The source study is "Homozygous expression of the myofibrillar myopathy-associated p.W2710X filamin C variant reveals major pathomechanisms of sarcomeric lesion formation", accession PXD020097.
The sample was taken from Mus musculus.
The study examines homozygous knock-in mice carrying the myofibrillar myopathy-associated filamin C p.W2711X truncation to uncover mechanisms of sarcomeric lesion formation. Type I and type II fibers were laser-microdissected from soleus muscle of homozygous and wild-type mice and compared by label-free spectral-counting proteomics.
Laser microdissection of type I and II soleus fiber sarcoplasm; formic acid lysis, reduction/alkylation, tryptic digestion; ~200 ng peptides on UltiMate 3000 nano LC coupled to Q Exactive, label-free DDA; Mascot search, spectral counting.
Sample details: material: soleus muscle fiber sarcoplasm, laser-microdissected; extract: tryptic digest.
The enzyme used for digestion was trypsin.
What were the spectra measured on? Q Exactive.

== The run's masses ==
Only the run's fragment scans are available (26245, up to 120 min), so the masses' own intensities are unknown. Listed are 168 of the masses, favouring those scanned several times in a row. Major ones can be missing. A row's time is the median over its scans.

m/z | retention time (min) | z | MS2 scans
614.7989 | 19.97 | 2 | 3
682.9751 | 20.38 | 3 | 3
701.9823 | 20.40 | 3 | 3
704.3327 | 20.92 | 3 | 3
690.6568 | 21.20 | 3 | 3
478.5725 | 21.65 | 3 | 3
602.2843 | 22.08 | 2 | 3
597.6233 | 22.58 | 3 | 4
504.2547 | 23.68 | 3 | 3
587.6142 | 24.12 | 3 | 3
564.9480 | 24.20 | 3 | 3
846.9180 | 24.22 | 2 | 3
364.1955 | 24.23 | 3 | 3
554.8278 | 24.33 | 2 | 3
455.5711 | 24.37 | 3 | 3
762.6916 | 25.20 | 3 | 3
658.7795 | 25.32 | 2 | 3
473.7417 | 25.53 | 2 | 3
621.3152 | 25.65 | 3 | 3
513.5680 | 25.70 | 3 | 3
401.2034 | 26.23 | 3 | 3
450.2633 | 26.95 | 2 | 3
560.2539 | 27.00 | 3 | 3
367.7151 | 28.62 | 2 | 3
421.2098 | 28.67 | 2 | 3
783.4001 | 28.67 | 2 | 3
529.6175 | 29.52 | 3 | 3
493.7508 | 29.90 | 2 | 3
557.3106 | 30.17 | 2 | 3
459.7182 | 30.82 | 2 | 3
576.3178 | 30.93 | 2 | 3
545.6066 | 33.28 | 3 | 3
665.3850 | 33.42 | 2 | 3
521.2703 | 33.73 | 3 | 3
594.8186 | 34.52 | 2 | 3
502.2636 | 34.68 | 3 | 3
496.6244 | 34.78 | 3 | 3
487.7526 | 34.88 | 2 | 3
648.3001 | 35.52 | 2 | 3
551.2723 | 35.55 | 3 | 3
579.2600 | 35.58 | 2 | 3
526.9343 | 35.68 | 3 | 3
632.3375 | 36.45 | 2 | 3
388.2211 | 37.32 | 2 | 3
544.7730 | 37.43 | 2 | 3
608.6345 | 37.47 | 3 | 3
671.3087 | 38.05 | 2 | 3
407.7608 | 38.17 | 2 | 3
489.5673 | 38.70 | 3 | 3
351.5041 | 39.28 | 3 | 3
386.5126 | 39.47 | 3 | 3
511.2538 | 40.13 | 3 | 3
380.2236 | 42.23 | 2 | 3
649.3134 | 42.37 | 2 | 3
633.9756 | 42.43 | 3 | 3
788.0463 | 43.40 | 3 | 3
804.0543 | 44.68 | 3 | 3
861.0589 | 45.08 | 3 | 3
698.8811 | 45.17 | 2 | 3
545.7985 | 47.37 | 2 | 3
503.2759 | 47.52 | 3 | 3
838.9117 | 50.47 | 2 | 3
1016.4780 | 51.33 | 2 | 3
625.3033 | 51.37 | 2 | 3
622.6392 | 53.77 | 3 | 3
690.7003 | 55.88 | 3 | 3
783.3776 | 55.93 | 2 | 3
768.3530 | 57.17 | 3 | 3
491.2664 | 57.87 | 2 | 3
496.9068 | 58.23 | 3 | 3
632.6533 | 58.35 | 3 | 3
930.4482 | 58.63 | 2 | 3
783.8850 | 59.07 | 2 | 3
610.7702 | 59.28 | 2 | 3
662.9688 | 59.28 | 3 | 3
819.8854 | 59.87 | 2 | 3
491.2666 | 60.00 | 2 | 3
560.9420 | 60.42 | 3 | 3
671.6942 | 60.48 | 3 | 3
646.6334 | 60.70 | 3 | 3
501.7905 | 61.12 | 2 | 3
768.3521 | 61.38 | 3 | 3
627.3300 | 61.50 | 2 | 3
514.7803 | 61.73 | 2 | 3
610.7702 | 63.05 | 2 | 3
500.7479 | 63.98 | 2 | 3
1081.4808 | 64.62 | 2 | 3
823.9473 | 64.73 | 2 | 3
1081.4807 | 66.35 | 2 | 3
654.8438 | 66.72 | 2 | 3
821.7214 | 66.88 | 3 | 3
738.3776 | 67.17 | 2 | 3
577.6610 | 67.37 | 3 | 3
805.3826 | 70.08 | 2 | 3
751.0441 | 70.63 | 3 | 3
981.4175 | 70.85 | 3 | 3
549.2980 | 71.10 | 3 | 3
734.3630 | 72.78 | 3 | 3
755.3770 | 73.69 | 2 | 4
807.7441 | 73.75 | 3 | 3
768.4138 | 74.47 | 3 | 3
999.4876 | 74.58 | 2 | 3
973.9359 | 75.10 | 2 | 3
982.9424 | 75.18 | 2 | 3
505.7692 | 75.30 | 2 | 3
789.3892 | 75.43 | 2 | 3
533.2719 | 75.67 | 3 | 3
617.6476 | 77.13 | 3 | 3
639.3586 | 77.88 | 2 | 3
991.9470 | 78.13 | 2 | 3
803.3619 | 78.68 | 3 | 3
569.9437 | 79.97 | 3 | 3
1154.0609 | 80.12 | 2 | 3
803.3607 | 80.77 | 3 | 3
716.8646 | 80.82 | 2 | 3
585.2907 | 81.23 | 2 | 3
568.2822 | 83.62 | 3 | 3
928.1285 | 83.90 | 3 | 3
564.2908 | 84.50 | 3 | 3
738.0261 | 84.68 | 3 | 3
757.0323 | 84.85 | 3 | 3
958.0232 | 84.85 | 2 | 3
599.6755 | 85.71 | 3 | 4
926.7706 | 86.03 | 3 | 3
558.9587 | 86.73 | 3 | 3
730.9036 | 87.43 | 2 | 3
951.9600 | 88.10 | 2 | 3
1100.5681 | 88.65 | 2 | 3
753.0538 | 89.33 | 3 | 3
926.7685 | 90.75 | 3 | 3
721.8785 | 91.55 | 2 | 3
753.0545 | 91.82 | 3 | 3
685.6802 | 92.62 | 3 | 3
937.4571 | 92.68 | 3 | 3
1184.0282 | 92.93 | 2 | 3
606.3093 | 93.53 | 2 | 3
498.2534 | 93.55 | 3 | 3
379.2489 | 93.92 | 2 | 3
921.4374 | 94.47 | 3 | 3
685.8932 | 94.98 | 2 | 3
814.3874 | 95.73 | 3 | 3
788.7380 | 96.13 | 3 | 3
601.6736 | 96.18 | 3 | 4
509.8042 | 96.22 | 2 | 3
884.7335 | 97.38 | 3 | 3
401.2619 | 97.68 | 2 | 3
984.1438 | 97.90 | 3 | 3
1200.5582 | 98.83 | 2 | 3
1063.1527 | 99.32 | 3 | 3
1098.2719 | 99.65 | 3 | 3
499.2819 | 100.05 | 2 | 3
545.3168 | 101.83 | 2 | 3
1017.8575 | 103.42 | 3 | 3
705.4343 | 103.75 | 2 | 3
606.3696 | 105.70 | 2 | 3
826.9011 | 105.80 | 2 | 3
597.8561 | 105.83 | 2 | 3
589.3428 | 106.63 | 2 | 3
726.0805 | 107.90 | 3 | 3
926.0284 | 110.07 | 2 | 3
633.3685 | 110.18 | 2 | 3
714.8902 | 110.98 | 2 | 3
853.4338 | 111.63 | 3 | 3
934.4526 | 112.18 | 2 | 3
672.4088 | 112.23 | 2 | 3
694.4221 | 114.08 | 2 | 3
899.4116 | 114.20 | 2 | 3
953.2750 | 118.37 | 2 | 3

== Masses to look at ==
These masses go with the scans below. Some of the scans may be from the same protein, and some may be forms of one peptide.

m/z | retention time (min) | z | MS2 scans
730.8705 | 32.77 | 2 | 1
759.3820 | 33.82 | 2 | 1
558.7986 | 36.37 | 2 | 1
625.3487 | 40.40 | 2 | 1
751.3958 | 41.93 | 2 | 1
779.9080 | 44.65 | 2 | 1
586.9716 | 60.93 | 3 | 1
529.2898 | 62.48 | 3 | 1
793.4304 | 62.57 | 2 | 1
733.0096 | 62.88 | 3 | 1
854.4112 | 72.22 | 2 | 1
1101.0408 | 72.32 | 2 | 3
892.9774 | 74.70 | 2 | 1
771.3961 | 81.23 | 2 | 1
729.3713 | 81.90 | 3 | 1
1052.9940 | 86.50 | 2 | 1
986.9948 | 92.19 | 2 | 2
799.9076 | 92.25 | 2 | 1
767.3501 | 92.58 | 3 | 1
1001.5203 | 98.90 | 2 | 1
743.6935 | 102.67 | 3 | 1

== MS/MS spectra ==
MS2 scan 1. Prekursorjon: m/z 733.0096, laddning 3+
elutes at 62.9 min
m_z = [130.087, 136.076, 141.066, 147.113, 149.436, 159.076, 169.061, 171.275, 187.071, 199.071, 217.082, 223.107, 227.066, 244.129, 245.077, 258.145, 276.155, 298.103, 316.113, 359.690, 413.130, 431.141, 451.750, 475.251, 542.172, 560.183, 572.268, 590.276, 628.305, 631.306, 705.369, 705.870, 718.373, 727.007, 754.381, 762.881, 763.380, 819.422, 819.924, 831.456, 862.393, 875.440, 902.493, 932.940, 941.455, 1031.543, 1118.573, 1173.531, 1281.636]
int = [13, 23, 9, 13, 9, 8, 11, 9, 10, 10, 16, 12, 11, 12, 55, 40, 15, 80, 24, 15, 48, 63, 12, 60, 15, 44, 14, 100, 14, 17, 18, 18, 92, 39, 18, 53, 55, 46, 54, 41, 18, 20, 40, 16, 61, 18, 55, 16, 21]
Proposed sequence: [Formyl]-GTEDELDKYSEALKDAQEK
Estimated confidence: very likely, 85%
Runners-up: none found
From: Tropomyosin alpha-1 chain (Tpm1, P58771) (or a close relative)
Identified fragments:
y_5+: 590.276
y_6+: 718.373
b_3-H2O+: 298.103
b_4+: 431.141
y_16++: 941.455
y_4+: 475.251
internal ED: 245.077
y_13++ iso1: 763.380
y_10+: 1118.573
y_14++ iso1: 819.924
y_13++: 762.881
b_4-H2O+: 413.130
y_14++: 819.422
b_5+: 560.183
y_7+: 831.456
y_8+: 902.493
y_2-H2O+: 258.145
precursor-H2O+++: 727.007
b_3+: 316.113
imm(Y): 136.076
y_11+: 1281.636
y_12++ iso1: 705.870
y_9+: 1031.543
y_12++: 705.369
y_16-NH3++: 932.940
internal SE: 217.082
y_6++: 359.690
b_5-H2O+: 542.172
y_2+: 276.155
y_5-H2O+: 572.268
y_1+: 147.113
y_1-NH3+: 130.087
y_8++: 451.750
internal DK: 244.129
internal ED-H2O: 227.066
b_2-H2O+: 169.061
internal SE-H2O: 199.071
b_2+: 187.071
a_2+: 159.076

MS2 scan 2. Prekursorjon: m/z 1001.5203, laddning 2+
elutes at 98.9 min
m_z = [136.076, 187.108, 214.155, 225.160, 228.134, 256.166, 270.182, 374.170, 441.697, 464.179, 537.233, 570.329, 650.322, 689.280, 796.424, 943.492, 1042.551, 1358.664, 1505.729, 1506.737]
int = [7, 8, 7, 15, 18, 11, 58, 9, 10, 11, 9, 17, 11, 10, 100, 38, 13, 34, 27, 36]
Proposed sequence: IGVVQFSNDVFPEFYLK
Estimated confidence: very likely, 90%
Runners-up: none found
From: Collagen alpha-3(VI) chain (Col6a3, E9PWQ3)
Identified fragments:
y_6+: 796.424
b_3+: 270.182
y_7+: 943.492
y_12+ iso1: 1506.737
y_11+: 1358.664
y_12+: 1505.729
internal VQ: 228.134
y_4+: 570.329
internal PEFYL: 650.322
internal GVV: 256.166
internal FSND: 464.179
internal PEFY: 537.233
internal FPE: 374.170
imm(Y): 136.076

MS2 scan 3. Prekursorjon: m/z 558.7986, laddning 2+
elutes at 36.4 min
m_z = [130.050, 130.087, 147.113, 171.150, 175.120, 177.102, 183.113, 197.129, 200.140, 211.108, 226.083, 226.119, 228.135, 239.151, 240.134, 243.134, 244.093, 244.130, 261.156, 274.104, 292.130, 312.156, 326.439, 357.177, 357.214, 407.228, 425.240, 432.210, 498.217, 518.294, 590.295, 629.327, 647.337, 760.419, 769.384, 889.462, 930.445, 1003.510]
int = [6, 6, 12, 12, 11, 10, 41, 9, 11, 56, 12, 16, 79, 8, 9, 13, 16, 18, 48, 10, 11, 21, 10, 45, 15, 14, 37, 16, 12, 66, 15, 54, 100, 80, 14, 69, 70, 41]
Proposed sequence: LNEIEGSLNK
Estimated confidence: near certain, 99%
Runners-up: none found
From: Laminin subunit gamma-1 (Lamc1, P02468)
Identified fragments:
y_6+: 647.337
y_7+: 760.419
b_2+: 228.135
y_8+: 889.462
y_5+: 518.294
b_2-NH3+: 211.108
y_6-H2O+: 629.327
y_2+: 261.156
b_3+: 357.177
y_9+: 1003.510
y_2-NH3+: 244.130
internal NE: 244.093
y_3-NH3+: 357.214
internal EI: 243.134
internal NE-H2O: 226.083
y_1+: 147.113
a_2+: 200.140
internal EGS: 274.104
y_1-NH3+: 130.087

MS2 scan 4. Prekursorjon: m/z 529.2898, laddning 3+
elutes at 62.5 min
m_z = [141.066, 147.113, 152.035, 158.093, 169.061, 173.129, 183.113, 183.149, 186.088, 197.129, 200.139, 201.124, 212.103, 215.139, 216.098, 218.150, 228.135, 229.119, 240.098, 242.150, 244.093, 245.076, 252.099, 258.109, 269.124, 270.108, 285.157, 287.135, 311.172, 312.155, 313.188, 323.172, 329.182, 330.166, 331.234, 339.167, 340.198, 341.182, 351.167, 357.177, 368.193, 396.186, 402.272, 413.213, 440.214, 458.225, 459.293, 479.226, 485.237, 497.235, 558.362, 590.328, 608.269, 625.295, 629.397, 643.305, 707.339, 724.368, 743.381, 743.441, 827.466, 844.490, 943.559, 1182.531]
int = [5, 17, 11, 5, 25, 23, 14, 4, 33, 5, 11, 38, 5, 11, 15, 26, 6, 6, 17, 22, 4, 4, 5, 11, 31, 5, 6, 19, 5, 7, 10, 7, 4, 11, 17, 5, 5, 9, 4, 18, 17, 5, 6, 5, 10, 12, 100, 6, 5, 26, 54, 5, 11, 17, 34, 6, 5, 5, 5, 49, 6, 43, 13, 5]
Proposed sequence: GQTVEQVTNAVGALAK
Estimated confidence: near certain, 99%
Runners-up: none found
From: Myosin-2 (Myh2, G3UW82)
Identified fragments:
y_5+: 459.293
y_6+: 558.362
y_8+: 743.441
y_9+: 844.490
y_2-NH3+: 201.124
y_7+: 629.397
b_2+: 186.088
b_3-H2O+: 269.124
y_2+: 218.150
b_5-H2O+: 497.235
b_2-NH3+: 169.061
internal GAL: 242.150
b_3+: 287.135
internal VEQ: 357.177
b_4-H2O+: 368.193
b_6-H2O+: 625.295
y_3+: 331.234
y_1+: 147.113
internal EQ-H2O: 240.098
internal TN: 216.098
y_10+: 943.559
internal QTVE: 458.225
internal EQ: 258.109
internal TVE: 330.166
y_2-H2O+: 200.139
internal GALA: 313.188
internal TVE-H2O: 312.155
internal VE: 229.119
y_9-NH3+: 827.466
internal NAV: 285.157
b_6+: 643.305
y_4+: 402.272
internal QV: 228.135
a_2+: 158.093
internal QTV-H2O: 311.172
b_7-H2O+: 724.368
internal VEQ-H2O: 339.167
b_3-NH3+: 270.108
internal QTV: 329.182

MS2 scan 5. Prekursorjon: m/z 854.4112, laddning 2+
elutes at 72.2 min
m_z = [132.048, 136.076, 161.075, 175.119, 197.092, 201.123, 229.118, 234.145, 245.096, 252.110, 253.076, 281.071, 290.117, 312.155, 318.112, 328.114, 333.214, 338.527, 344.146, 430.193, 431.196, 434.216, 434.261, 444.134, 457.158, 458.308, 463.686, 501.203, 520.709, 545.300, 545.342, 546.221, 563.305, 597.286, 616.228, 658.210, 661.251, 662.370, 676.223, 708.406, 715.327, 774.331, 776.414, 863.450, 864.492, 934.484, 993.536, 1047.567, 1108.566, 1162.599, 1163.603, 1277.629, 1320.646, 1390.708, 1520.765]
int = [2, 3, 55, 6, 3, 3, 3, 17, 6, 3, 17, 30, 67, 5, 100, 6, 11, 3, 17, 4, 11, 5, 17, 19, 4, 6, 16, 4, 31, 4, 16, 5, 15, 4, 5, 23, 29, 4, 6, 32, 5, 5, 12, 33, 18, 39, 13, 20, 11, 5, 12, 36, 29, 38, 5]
Proposed sequence: [Carbamidomethyl]-MEIDDLASNVETVSK
Estimated confidence: toss-up, 50%
Runners-up: ME[Carbamidomethyl]IDDLASNVETVSK (long shot, 20%)
From: Myosin-2 (Myh2, G3UW82), if the peptide is right
Identified fragments (top candidate):
b_2+: 318.112
a_2+: 290.117
a_1+: 161.075
y_9+: 934.484
y_13+: 1390.708
y_12+: 1277.629
y_8+: 863.450
b_5+: 661.251
y_10+: 1047.567
y_2+: 234.145
internal IDD: 344.146
y_4+: 434.261
y_5+: 563.305
y_7+: 776.414
y_3+: 333.214
b_3+: 431.196
b_6+: 774.331
y_11+: 1162.599
b_4+: 546.221
y_6+: 662.370
y_5-H2O+: 545.300
internal SNVE: 430.193
internal TV: 201.123
internal ID: 229.118

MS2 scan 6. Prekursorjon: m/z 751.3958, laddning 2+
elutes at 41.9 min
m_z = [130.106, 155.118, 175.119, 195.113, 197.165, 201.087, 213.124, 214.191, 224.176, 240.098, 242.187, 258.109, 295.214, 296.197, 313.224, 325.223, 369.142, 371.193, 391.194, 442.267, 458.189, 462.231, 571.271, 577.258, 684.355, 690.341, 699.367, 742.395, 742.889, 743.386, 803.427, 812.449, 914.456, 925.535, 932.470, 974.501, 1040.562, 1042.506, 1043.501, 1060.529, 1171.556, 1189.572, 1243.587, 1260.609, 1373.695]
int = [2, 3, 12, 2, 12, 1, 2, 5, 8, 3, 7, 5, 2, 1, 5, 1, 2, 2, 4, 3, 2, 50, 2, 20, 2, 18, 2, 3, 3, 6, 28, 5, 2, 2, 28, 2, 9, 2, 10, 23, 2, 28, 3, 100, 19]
Proposed sequence: KIAEQELLDASER
Estimated confidence: near certain, 99%
Runners-up: none found
From: Myosin-2 (Myh2, G3UW82) (or a close relative)
Identified fragments:
y_11+: 1260.609
y_4+: 462.231
y_8+: 932.470
y_10+: 1189.572
y_7+: 803.427
y_9+: 1060.529
y_5+: 577.258
y_12+: 1373.695
y_6+: 690.341
y_1+: 175.119
y_9-NH3+: 1043.501
b_9+: 1040.562
b_2-H2O+: 224.176
b_2+: 242.187
internal EQ: 258.109
b_3+: 313.224
a_2+: 214.191
b_7+: 812.449
y_3+: 391.194
internal EQ-H2O: 240.098
b_4+: 442.267
precursor-NH3++: 742.889
precursor-H2O++: 742.395
y_11-NH3+: 1243.587
y_10-H2O+: 1171.556
b_8+: 925.535
b_6+: 699.367
y_8-H2O+: 914.456
internal AEQE: 458.189
internal QEL: 371.193
b_3-H2O+: 295.214
b_3-NH3+: 296.197
internal AE: 201.087

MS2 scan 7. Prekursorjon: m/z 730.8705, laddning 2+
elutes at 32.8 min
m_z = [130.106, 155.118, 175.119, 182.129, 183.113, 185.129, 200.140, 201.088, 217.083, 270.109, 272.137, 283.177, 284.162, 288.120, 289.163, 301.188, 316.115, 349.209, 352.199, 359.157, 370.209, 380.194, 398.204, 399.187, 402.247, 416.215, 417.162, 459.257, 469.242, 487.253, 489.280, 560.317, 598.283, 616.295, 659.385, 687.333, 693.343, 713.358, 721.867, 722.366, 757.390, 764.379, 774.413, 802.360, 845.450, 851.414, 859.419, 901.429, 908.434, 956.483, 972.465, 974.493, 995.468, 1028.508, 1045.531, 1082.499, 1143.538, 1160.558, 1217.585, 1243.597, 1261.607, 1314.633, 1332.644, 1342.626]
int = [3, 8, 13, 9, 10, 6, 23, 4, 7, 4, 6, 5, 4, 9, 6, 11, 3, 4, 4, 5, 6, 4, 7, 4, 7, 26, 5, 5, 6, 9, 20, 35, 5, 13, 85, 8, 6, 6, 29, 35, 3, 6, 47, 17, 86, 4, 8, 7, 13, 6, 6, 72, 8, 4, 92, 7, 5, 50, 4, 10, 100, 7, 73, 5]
Proposed sequence: KATDAEADVASLNR
Estimated confidence: near certain, 99%
Runners-up: none found
From: Tropomyosin alpha-1 chain (Tpm1, P58771) (or a close relative)
Identified fragments:
y_12+: 1261.607
y_10+: 1045.531
y_8+: 845.450
y_6+: 659.385
y_13+: 1332.644
y_9+: 974.493
y_11+: 1160.558
y_7+: 774.413
y_5+: 560.317
precursor-NH3++: 722.366
precursor-H2O++: 721.867
b_4+: 416.215
b_2+: 200.140
y_4+: 489.280
b_8+: 802.360
y_1+: 175.119
b_6+: 616.295
b_3+: 301.188
y_12-H2O+: 1243.597
b_2-NH3+: 183.113
internal ATD: 288.120
b_5+: 487.253
b_2-H2O+: 182.129
b_7+: 687.333
internal TD: 217.083
b_4-H2O+: 398.204
b_9+: 901.429
y_3+: 402.247
y_13-H2O+: 1314.633
y_2+: 289.163
y_2-NH3+: 272.137
y_9-H2O+: 956.483
b_5-H2O+: 469.242
b_10+: 972.465
y_11-NH3+: 1143.538
internal TDAE: 417.162
b_6-H2O+: 598.283
b_3-H2O+: 283.177
internal ATDA: 359.157
a_5+: 459.257
b_4-NH3+: 399.187
internal AE: 201.088
internal ATD-H2O: 270.109
y_10-NH3+: 1028.508
b_3-NH3+: 284.162
y_7-NH3+: 757.390
internal DAE: 316.115
Probably co-isolated: TKSENGLEFTSSGSANTETTK [z=3] - y_3+ 349.209, y_6+ 693.343, y_7+ 764.379, y_8+ 851.414, b_8+ 859.419, y_9+ 908.434, y_10+ 995.468, y_11+ 1082.499

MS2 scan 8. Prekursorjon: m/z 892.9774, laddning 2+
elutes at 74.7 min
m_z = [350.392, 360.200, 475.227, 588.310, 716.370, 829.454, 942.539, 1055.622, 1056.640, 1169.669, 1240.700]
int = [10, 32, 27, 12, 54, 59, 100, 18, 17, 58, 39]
Proposed sequence: LTTDNANILLQIDNAR
Estimated confidence: near certain, 99%
Runners-up: none found
From: Keratin, type I cytoskeletal 10 (KRT10, P13645, Homo sapiens) (or a close relative), a common contaminant
Identified fragments:
y_8+: 942.539
y_7+: 829.454
y_10+: 1169.669
y_6+: 716.370
y_11+: 1240.700
y_3+: 360.200
y_4+: 475.227
y_9+: 1055.622
y_5+: 588.310

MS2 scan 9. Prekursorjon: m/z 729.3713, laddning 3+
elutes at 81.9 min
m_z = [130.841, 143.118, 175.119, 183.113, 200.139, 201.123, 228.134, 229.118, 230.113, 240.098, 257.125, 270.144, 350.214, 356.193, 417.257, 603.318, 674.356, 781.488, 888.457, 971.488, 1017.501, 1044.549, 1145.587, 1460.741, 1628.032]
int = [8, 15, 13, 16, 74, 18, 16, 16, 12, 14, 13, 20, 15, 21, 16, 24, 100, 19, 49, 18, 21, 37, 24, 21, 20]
Proposed sequence: NLQQEISDLTEQIAE[Carbamidomethyl]GGKR
Estimated confidence: likely, 70%
Runners-up: NLQQEISDLTEQIAEGGK[Carbamidomethyl]R (long shot, 5%)
From: Myosin-2 (Myh2, G3UW82) (or a close relative), if the peptide is right
Identified fragments (top candidate):
y_6+: 674.356
a_2+: 200.139
y_9+: 1044.549
y_5+: 603.318
y_10+: 1145.587
y_13+: 1460.741
b_3+: 356.193
y_17-NH3++: 971.488
internal IS: 201.123
b_2+: 228.134
y_4+: 417.257
internal IS-H2O: 183.113
internal DL: 229.118
y_1+: 175.119
internal QQ: 257.125

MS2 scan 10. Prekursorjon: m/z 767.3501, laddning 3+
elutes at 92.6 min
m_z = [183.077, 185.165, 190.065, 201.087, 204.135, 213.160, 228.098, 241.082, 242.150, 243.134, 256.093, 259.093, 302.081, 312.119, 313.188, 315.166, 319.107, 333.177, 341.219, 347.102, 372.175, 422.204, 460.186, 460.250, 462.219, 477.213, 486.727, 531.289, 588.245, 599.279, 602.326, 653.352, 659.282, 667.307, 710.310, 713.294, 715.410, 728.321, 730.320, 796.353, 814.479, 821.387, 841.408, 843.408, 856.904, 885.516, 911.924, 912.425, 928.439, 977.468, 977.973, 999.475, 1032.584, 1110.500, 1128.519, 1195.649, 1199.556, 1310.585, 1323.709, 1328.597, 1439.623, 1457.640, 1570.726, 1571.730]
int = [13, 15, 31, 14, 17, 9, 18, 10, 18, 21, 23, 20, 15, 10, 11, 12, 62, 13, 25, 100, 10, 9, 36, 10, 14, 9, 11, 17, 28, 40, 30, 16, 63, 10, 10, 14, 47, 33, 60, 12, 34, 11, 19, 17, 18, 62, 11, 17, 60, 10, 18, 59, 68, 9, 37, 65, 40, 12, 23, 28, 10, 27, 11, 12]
Proposed sequence: [Carbamidomethyl]-C[Carbamidomethyl]ELQAALEEAEASLEHEEGK
Estimated confidence: likely, 75%
Runners-up: C[Carbamidomethyl]E[Carbamidomethyl]LQAALEEAEASLEHEEGK (long shot, 5%); C[Carbamidomethyl]E[Carbamidomethyl]IQAALEEAEASLEHEEGK (long shot, 5%)
From: Myosin-2 (Myh2, G3UW82) (or a close relative)
Identified fragments (top candidate):
b_2+: 347.102
b_5+: 659.282
a_2+: 319.107
y_8+: 928.439
b_6+: 730.320
y_9+: 999.475
y_5+: 599.279
y_11+: 1199.556
y_10+: 1128.519
b_3+: 460.186
y_6+: 728.321
a_1+: 190.065
y_12+: 1328.597
b_4+: 588.245
y_13+: 1457.640
internal EL: 243.134
internal EE: 259.093
y_7+: 841.408
y_16++: 856.904
y_18++ iso1: 977.973
internal LQ: 242.150
b_7+: 843.408
y_17-NH3++: 912.425
y_2+: 204.135
y_4+: 462.219
internal EA: 201.087
b_6-NH3+: 713.294
internal EA-H2O: 183.077
y_3+: 333.177
y_14+ iso1: 1571.730
y_3-H2O+: 315.166
y_12-H2O+: 1310.585
y_17-H2O++: 911.924
y_14+: 1570.726
internal LQA: 313.188
y_15++: 821.387
internal LEE: 372.175
y_18++: 977.468
internal EE-H2O: 241.082
y_6-H2O+: 710.310
y_13-H2O+: 1439.623
y_10-H2O+: 1110.500

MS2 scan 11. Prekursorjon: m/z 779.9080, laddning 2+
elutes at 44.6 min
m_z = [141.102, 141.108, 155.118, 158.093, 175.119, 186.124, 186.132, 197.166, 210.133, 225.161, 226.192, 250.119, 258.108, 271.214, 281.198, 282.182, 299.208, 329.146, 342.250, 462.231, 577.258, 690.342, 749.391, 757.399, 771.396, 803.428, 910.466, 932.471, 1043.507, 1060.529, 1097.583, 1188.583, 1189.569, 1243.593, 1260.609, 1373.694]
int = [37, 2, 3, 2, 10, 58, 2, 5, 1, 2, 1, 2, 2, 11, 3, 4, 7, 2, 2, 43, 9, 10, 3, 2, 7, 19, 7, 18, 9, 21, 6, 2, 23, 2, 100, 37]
Against scan 6, the neutral mass is about 57.02 Da heavier. The peaks in common include scan 6's y_5+, y_6+, y_7+, y_8+, y_9+, y_10+, y_11+ and y_12+. Shifted by that mass: scan 6's b_2+ to 299.208, b_9+ to 1097.583.
Proposed sequence: [Carbamidomethyl]-KIAEQELLDASER
Estimated confidence: likely, 80%
Runners-up: K[Carbamidomethyl]IAEQELLDASER (long shot, 10%)
From: Myosin-2 (Myh2, G3UW82) (or a close relative)
Identified fragments (top candidate):
y_11+: 1260.609
b_1+: 186.124
y_4+: 462.231
y_12+: 1373.694
y_10+: 1189.569
y_9+: 1060.529
y_7+: 803.428
y_8+: 932.471
a_2+: 271.214
y_1+: 175.119
y_6+: 690.342
y_5+: 577.258
y_9-NH3+: 1043.507
b_2+: 299.208
precursor-NH3++: 771.396
b_9+: 1097.583
b_2-NH3+: 282.182
b_2-H2O+: 281.198
y_11-NH3+: 1243.593
a_3+: 342.250
internal AEQ: 329.146
y_1-NH3+: 158.093
internal EQ: 258.108

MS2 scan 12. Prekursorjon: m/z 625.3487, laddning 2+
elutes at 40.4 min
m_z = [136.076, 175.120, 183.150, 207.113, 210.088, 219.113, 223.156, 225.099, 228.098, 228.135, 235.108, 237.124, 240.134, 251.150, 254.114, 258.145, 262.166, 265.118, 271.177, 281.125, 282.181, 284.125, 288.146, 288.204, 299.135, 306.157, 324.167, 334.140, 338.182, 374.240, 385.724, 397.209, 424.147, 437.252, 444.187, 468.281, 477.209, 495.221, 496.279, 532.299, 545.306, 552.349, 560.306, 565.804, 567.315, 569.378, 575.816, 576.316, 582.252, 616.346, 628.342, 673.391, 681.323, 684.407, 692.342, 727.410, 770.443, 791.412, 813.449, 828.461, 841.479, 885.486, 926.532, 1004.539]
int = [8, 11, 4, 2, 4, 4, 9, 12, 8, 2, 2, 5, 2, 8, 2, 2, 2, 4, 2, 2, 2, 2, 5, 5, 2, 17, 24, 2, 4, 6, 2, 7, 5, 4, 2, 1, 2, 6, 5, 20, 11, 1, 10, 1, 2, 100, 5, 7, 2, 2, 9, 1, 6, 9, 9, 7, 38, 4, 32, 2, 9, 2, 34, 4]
Proposed sequence: VSHIEDPALIR
Estimated confidence: near certain, 99%
Runners-up: none found
From: NADH dehydrogenase [ubiquinone] 1 beta subcomplex subunit 4 (Ndufb4, Q9CQC7)
Identified fragments:
y_5+: 569.378
y_8+: 926.532
y_7+: 813.449
b_3+: 324.167
y_9++: 532.299
b_3-H2O+: 306.157
internal SH: 225.099
y_1+: 175.120
y_6+: 684.407
internal HI-CO: 223.156
internal HI: 251.150
internal DPAL: 397.209
internal HIED: 495.221
b_6+: 681.323
y_10++: 575.816
y_2+: 288.204
b_4+: 437.252
internal SHI: 338.182
y_2-NH3+: 271.177
internal PAL: 282.181
precursor-H2O++: 616.346
internal DPA: 284.125
y_5-NH3+: 552.349

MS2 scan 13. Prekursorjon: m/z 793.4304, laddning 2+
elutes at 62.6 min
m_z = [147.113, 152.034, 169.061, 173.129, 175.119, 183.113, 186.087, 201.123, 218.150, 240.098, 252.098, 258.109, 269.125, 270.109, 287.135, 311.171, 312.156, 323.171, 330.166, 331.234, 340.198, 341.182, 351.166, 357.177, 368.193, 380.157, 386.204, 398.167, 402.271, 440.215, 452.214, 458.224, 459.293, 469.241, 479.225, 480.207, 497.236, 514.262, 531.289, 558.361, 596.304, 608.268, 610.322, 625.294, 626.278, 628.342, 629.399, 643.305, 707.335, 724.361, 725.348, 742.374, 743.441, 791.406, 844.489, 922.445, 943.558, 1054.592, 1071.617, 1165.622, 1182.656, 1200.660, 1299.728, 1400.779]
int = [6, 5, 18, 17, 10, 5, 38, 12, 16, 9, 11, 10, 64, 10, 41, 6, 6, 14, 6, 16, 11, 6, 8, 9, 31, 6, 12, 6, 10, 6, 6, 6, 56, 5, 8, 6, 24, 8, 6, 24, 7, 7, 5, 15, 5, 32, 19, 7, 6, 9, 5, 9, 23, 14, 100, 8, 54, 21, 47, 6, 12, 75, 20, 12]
Same neutral mass as scan 4, in a different charge state and at about the same time. The peaks in common include scan 4's y_3+, y_4+, y_5+, y_6+, y_7+, y_8+, y_9+ and y_10+.
Proposed sequence: GQTVEQVTNAVGALAK
Estimated confidence: near certain, 99%
Runners-up: none found
From: Myosin-2 (Myh2, G3UW82)
Identified fragments:
y_9+: 844.489
y_12+: 1200.660
b_3-H2O+: 269.125
y_5+: 459.293
y_10+: 943.558
y_11+: 1071.617
b_3+: 287.135
b_2+: 186.087
b_4-H2O+: 368.193
y_6+: 558.361
b_5-H2O+: 497.236
y_8+: 743.441
y_11-NH3+: 1054.592
y_13+: 1299.728
y_7+: 629.399
b_2-NH3+: 169.061
y_3+: 331.234
y_2+: 218.150
b_6-H2O+: 625.294
y_2-NH3+: 201.123
b_4+: 386.204
y_14+: 1400.779
y_12-H2O+: 1182.656
b_3-NH3+: 270.109
internal EQ: 258.109
y_4+: 402.271
b_7-H2O+: 724.361
internal EQ-H2O: 240.098
b_7+: 742.374
internal VEQ: 357.177
b_6+: 643.305
y_1+: 147.113
internal QTVE: 458.224
internal TVE-H2O: 312.156
internal TVE: 330.166
b_7-NH3+: 725.348
b_6-NH3+: 626.278

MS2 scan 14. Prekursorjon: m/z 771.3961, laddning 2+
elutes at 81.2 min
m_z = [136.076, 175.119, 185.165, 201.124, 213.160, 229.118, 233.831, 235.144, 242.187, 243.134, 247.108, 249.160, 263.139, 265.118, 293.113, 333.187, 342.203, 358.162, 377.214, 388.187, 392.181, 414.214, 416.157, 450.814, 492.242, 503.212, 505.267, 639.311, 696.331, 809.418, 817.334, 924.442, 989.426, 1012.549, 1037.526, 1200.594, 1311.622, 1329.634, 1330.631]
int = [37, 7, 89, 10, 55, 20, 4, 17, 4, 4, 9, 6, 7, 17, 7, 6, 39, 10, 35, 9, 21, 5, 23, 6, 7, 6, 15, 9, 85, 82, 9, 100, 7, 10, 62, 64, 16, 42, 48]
Proposed sequence: IVEYLDIGFDTTR
Estimated confidence: near certain, 99%
Runners-up: none found
From: Collagen alpha-3(VI) chain (Col6a3, E9PWQ3)
Identified fragments:
y_8+: 924.442
a_2+: 185.165
y_6+: 696.331
y_7+: 809.418
y_10+: 1200.594
y_9+: 1037.526
b_2+: 213.160
y_11+ iso1: 1330.631
y_11+: 1329.634
b_3+: 342.203
imm(Y): 136.076
y_3+: 377.214
internal VEY: 392.181
internal VE: 229.118
internal EY-CO: 265.118
y_11-H2O+: 1311.622
b_4+: 505.267
internal VE-CO: 201.124
y_5+: 639.311
y_1+: 175.119
y_4+: 492.242
internal EY: 293.113

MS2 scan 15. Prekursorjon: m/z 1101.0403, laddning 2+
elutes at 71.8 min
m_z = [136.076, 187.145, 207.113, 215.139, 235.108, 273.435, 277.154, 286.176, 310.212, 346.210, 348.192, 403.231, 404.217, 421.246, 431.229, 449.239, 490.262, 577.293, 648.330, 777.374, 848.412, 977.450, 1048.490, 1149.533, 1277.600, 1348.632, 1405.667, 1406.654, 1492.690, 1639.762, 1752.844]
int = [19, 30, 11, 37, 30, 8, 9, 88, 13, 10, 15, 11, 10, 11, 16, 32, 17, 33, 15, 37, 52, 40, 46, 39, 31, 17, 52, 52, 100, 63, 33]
Proposed sequence: TLAYLFSGAQTAEAEASSGGAAK
Estimated confidence: near certain, 99%
Runners-up: none found
From: Myosin-2 (Myh2, G3UW82)
Identified fragments:
y_17+: 1492.690
b_3+: 286.176
y_18+: 1639.762
y_10+: 848.412
y_16+: 1405.667
y_12+: 1048.490
y_11+: 977.450
y_13+: 1149.533
y_9+: 777.374
b_2+: 215.139
y_7+: 577.293
y_19+: 1752.844
b_4+: 449.239
y_14+: 1277.600
internal AY: 235.108
a_2+: 187.145
imm(Y): 136.076
y_6+: 490.262
y_15+: 1348.632
b_4-H2O+: 431.229
y_8+: 648.330
internal LAY: 348.192
a_4+: 421.246
internal AY-CO: 207.113
y_5+: 403.231
y_4+: 346.210
internal YL: 277.154

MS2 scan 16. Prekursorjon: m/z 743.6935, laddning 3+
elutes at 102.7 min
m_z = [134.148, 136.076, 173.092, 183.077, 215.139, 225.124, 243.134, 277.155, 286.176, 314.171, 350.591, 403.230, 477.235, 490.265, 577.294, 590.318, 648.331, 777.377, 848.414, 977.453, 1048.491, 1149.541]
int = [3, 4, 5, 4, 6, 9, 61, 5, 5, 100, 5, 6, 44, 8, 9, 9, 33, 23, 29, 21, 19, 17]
Against scan 15, the neutral mass is about 27.99 Da heavier. Shared peaks include scan 15's y_6+, y_7+, y_8+, y_9+, y_10+, y_11+, y_12+ and y_13+. Moved by the same mass: scan 15's b_2+ to 243.134, b_3+ to 314.171, b_4+ to 477.235.
Proposed sequence: [Formyl]-TLAYLFSGAQTAEAEASSGGAAK
Estimated confidence: very likely, 90%
Runners-up: none found
From: Myosin-2 (Myh2, G3UW82)
Identified fragments:
b_3+: 314.171
b_2+: 243.134
b_4+: 477.235
y_8+: 648.331
y_10+: 848.414
y_9+: 777.377
y_11+: 977.453
y_12+: 1048.491
y_13+: 1149.541
y_7+: 577.294
b_5+: 590.318
b_2-H2O+: 225.124
y_6+: 490.265
a_2+: 215.139
y_5+: 403.230
a_3+: 286.176
internal YL: 277.155
internal TA: 173.092
imm(Y): 136.076

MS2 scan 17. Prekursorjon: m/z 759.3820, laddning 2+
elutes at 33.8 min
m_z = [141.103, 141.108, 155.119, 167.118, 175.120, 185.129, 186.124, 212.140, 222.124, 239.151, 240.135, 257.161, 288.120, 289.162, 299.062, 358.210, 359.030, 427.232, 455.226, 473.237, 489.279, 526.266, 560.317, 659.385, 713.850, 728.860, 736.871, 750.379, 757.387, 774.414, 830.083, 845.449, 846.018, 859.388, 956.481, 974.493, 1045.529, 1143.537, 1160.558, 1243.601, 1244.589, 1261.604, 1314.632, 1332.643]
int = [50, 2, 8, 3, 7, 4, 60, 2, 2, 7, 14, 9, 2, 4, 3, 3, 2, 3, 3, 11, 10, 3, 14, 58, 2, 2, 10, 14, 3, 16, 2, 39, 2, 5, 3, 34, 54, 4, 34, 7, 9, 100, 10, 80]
Relative to scan 7, this peptide measures about 57.02 Da heavier. The peaks in common include scan 7's y_6+, y_7+, y_8+, y_9+, y_10+, y_11+, y_12+ and y_13+. Shifted by that mass: that scan's b_2+ to 257.161, b_3+ to 358.210, b_4+ to 473.237, b_8+ to 859.388.
Proposed sequence: [Carbamidomethyl]-KATDAEADVASLNR
Estimated confidence: very likely, 90%
Runners-up: none found
From: Tropomyosin alpha-1 chain (Tpm1, P58771) (or a close relative)
Identified fragments:
y_12+: 1261.604
y_13+: 1332.643
b_1+: 186.124
y_6+: 659.385
y_10+: 1045.529
y_8+: 845.449
y_11+: 1160.558
y_9+: 974.493
y_7+: 774.414
precursor-H2O++: 750.379
b_2-NH3+: 240.135
y_5+: 560.317
b_4+: 473.237
y_13-H2O+: 1314.632
y_4+: 489.279
b_2+: 257.161
y_12-NH3+: 1244.589
y_1+: 175.120
y_12-H2O+: 1243.601
b_2-H2O+: 239.151
b_8+: 859.388
y_2+: 289.162
y_11-NH3+: 1143.537
b_4-H2O+: 455.226
y_9-H2O+: 956.481
y_7-NH3+: 757.387
b_3+: 358.210
b_5-H2O+: 526.266
internal ATD: 288.120

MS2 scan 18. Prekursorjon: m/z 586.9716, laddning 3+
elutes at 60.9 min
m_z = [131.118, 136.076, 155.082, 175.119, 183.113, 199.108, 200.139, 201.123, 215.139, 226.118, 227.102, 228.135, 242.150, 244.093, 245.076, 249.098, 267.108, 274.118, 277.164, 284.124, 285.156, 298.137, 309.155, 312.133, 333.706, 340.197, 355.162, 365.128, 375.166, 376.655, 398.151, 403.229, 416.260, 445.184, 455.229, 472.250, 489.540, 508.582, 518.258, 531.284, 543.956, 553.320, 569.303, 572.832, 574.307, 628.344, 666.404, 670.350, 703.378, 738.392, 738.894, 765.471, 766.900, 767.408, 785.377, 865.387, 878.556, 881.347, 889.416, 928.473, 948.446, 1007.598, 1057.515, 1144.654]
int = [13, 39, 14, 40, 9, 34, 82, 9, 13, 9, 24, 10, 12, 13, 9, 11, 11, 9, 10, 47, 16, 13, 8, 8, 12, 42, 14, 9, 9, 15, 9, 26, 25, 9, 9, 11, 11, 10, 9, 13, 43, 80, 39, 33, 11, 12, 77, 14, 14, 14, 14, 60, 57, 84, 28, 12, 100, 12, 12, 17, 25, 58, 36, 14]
Proposed sequence: [Formyl]-TPGAMEHELVLHQLR
Estimated confidence: likely, 70%
Runners-up: T[Formyl]PGAMEHELVLHQLR (long shot, 15%)
From: Myosin-2 (Myh2, G3UW82) (or a close relative)
Identified fragments (top candidate):
y_7+: 878.556
y_13++ iso1: 767.408
y_4+: 553.320
y_5+: 666.404
y_6+: 765.471
y_8+: 1007.598
y_13++: 766.900
b_3+: 284.124
y_14+++: 543.956
y_1+: 175.119
a_2+: 199.108
y_9++: 572.832
y_3+: 416.260
b_2+: 227.102
b_7++: 376.655
b_4+: 355.162
y_12++ iso1: 738.894
internal PG: 155.082
y_9+: 1144.654
y_12++: 738.392
internal QL: 242.150
y_10-H2O++: 628.344
b_8+: 881.347
y_5++: 333.706
internal EH-H2O: 249.098
internal EH: 267.108
y_4++: 277.164
internal MEH: 398.151
internal PGA: 226.118

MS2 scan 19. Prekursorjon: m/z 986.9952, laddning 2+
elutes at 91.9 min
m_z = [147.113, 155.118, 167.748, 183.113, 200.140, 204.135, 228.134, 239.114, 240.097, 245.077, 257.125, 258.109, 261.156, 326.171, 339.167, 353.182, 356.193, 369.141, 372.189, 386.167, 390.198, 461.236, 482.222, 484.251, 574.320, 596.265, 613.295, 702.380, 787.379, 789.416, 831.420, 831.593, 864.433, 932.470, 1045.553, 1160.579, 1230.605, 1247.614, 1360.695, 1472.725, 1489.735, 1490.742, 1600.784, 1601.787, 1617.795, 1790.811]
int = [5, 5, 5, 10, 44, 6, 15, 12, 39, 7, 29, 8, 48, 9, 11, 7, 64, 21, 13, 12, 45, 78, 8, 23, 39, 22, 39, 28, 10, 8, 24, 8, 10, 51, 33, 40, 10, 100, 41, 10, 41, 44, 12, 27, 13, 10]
Proposed sequence: NLQQEISDLTEQIAEGGK
Estimated confidence: near certain, 99%
Runners-up: none found
From: Myosin-2 (Myh2, G3UW82) (or a close relative)
Identified fragments:
y_12+: 1247.614
y_5+: 461.236
b_3+: 356.193
y_9+: 932.470
y_3+: 261.156
y_4+: 390.198
y_14+ iso1: 1490.742
a_2+: 200.140
y_13+: 1360.695
y_14+: 1489.735
y_11+: 1160.579
internal QE-H2O: 240.097
b_5+: 613.295
y_6+: 574.320
y_10+: 1045.553
internal QQ: 257.125
y_7+: 702.380
y_8+: 831.420
b_4+: 484.251
b_5-NH3+: 596.265
b_2+: 228.134
y_15+: 1617.795
y_4-H2O+: 372.189
internal QQE: 386.167
b_3-NH3+: 339.167
y_16-H2O++: 864.433
internal QE: 258.109
y_2+: 204.135
y_1+: 147.113

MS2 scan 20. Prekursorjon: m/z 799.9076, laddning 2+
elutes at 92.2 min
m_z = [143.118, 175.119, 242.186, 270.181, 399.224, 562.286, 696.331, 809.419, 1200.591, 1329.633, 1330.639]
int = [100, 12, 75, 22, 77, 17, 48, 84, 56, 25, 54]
Relative to scan 14, the neutral mass is about 57.02 Da heavier. Shared peaks include scan 14's y_1+, y_6+, y_7+, y_10+ and y_11+. Shifted by that mass: scan 14's b_2+ to 270.181, b_3+ to 399.224, b_4+ to 562.286.
Proposed sequence: [Carbamidomethyl]-IVEYLDIGFDTTR
Estimated confidence: likely, 75%
Runners-up: none found
From: Collagen alpha-3(VI) chain (Col6a3, E9PWQ3), if the peptide is right
Identified fragments:
a_1+: 143.118
y_7+: 809.419
b_3+: 399.224
a_2+: 242.186
y_10+: 1200.591
y_6+: 696.331
y_11+: 1329.633
b_2+: 270.181
b_4+: 562.286
y_1+: 175.119

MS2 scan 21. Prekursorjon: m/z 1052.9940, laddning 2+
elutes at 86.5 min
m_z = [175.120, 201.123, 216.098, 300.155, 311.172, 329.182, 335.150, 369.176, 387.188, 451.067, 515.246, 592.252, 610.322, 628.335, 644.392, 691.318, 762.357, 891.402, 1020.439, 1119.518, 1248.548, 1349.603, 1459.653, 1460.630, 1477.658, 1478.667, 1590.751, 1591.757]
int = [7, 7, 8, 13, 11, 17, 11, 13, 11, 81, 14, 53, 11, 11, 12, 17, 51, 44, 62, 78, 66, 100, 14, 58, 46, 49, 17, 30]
Proposed sequence: no reliable match

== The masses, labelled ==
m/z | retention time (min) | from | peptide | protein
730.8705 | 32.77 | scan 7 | KATDAEADVASLNR | Tpm1 (or a close relative)
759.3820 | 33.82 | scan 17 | [Carbamidomethyl]-KATDAEADVASLNR | Tpm1 (or a close relative)
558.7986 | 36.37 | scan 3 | LNEIEGSLNK | Lamc1
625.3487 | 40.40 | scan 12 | VSHIEDPALIR | Ndufb4
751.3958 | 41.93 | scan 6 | KIAEQELLDASER | Myh2 (or a close relative)
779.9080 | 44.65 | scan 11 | [Carbamidomethyl]-KIAEQELLDASER (site uncertain) | Myh2 (or a close relative)
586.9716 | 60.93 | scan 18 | [Formyl]-TPGAMEHELVLHQLR (site uncertain) | Myh2 (or a close relative)
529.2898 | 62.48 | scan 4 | GQTVEQVTNAVGALAK | Myh2
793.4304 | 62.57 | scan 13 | GQTVEQVTNAVGALAK | Myh2
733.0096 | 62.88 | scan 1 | [Formyl]-GTEDELDKYSEALKDAQEK | Tpm1 (or a close relative)
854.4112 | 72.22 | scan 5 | [Carbamidomethyl]-MEIDDLASNVETVSK (uncertain) | Myh2, if the peptide is right
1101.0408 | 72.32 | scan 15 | TLAYLFSGAQTAEAEASSGGAAK | Myh2
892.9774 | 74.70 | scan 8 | LTTDNANILLQIDNAR | KRT10 of Homo sapiens (or a close relative), a contaminant
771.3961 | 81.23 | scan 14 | IVEYLDIGFDTTR | Col6a3
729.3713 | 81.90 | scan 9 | NLQQEISDLTEQIAE[Carbamidomethyl]GGKR (uncertain) | Myh2 (or a close relative), if the peptide is right
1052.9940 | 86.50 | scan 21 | unassigned | -
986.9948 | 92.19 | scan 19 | NLQQEISDLTEQIAEGGK | Myh2 (or a close relative)
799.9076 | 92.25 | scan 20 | [Carbamidomethyl]-IVEYLDIGFDTTR (uncertain) | Col6a3, if the peptide is right
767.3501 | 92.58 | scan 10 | [Carbamidomethyl]-C[Carbamidomethyl]ELQAALEEAEASLEHEEGK (site uncertain) | Myh2 (or a close relative)
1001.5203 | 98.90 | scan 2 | IGVVQFSNDVFPEFYLK | Col6a3
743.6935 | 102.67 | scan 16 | [Formyl]-TLAYLFSGAQTAEAEASSGGAAK | Myh2

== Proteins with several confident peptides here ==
- Scans 1, 7 and 17: 2 peptides of Tropomyosin alpha-1 chain (Tpm1, P58771). These scans cover residues 52-70 and 77-90 of its 284 residues. Each could also come from a close relative.
- Scans 2 and 14: 2 peptides of Collagen alpha-3(VI) chain (Col6a3, E9PWQ3). These scans cover residues 1255-1267 and 1472-1488 of its 3284 residues. Scan 20 may belong here too.
- Scans 4, 6, 10, 11, 13, 15, 16, 18 and 19: 6 peptides of Myosin-2 (Myh2, G3UW82). These scans cover residues 417-432, 619-641, 687-701, 1511-1528, 1545-1564 and 1707-1719 of its 1942 residues. 4 of the peptides could also come from a close relative. Scans 5 and 9 may belong here too.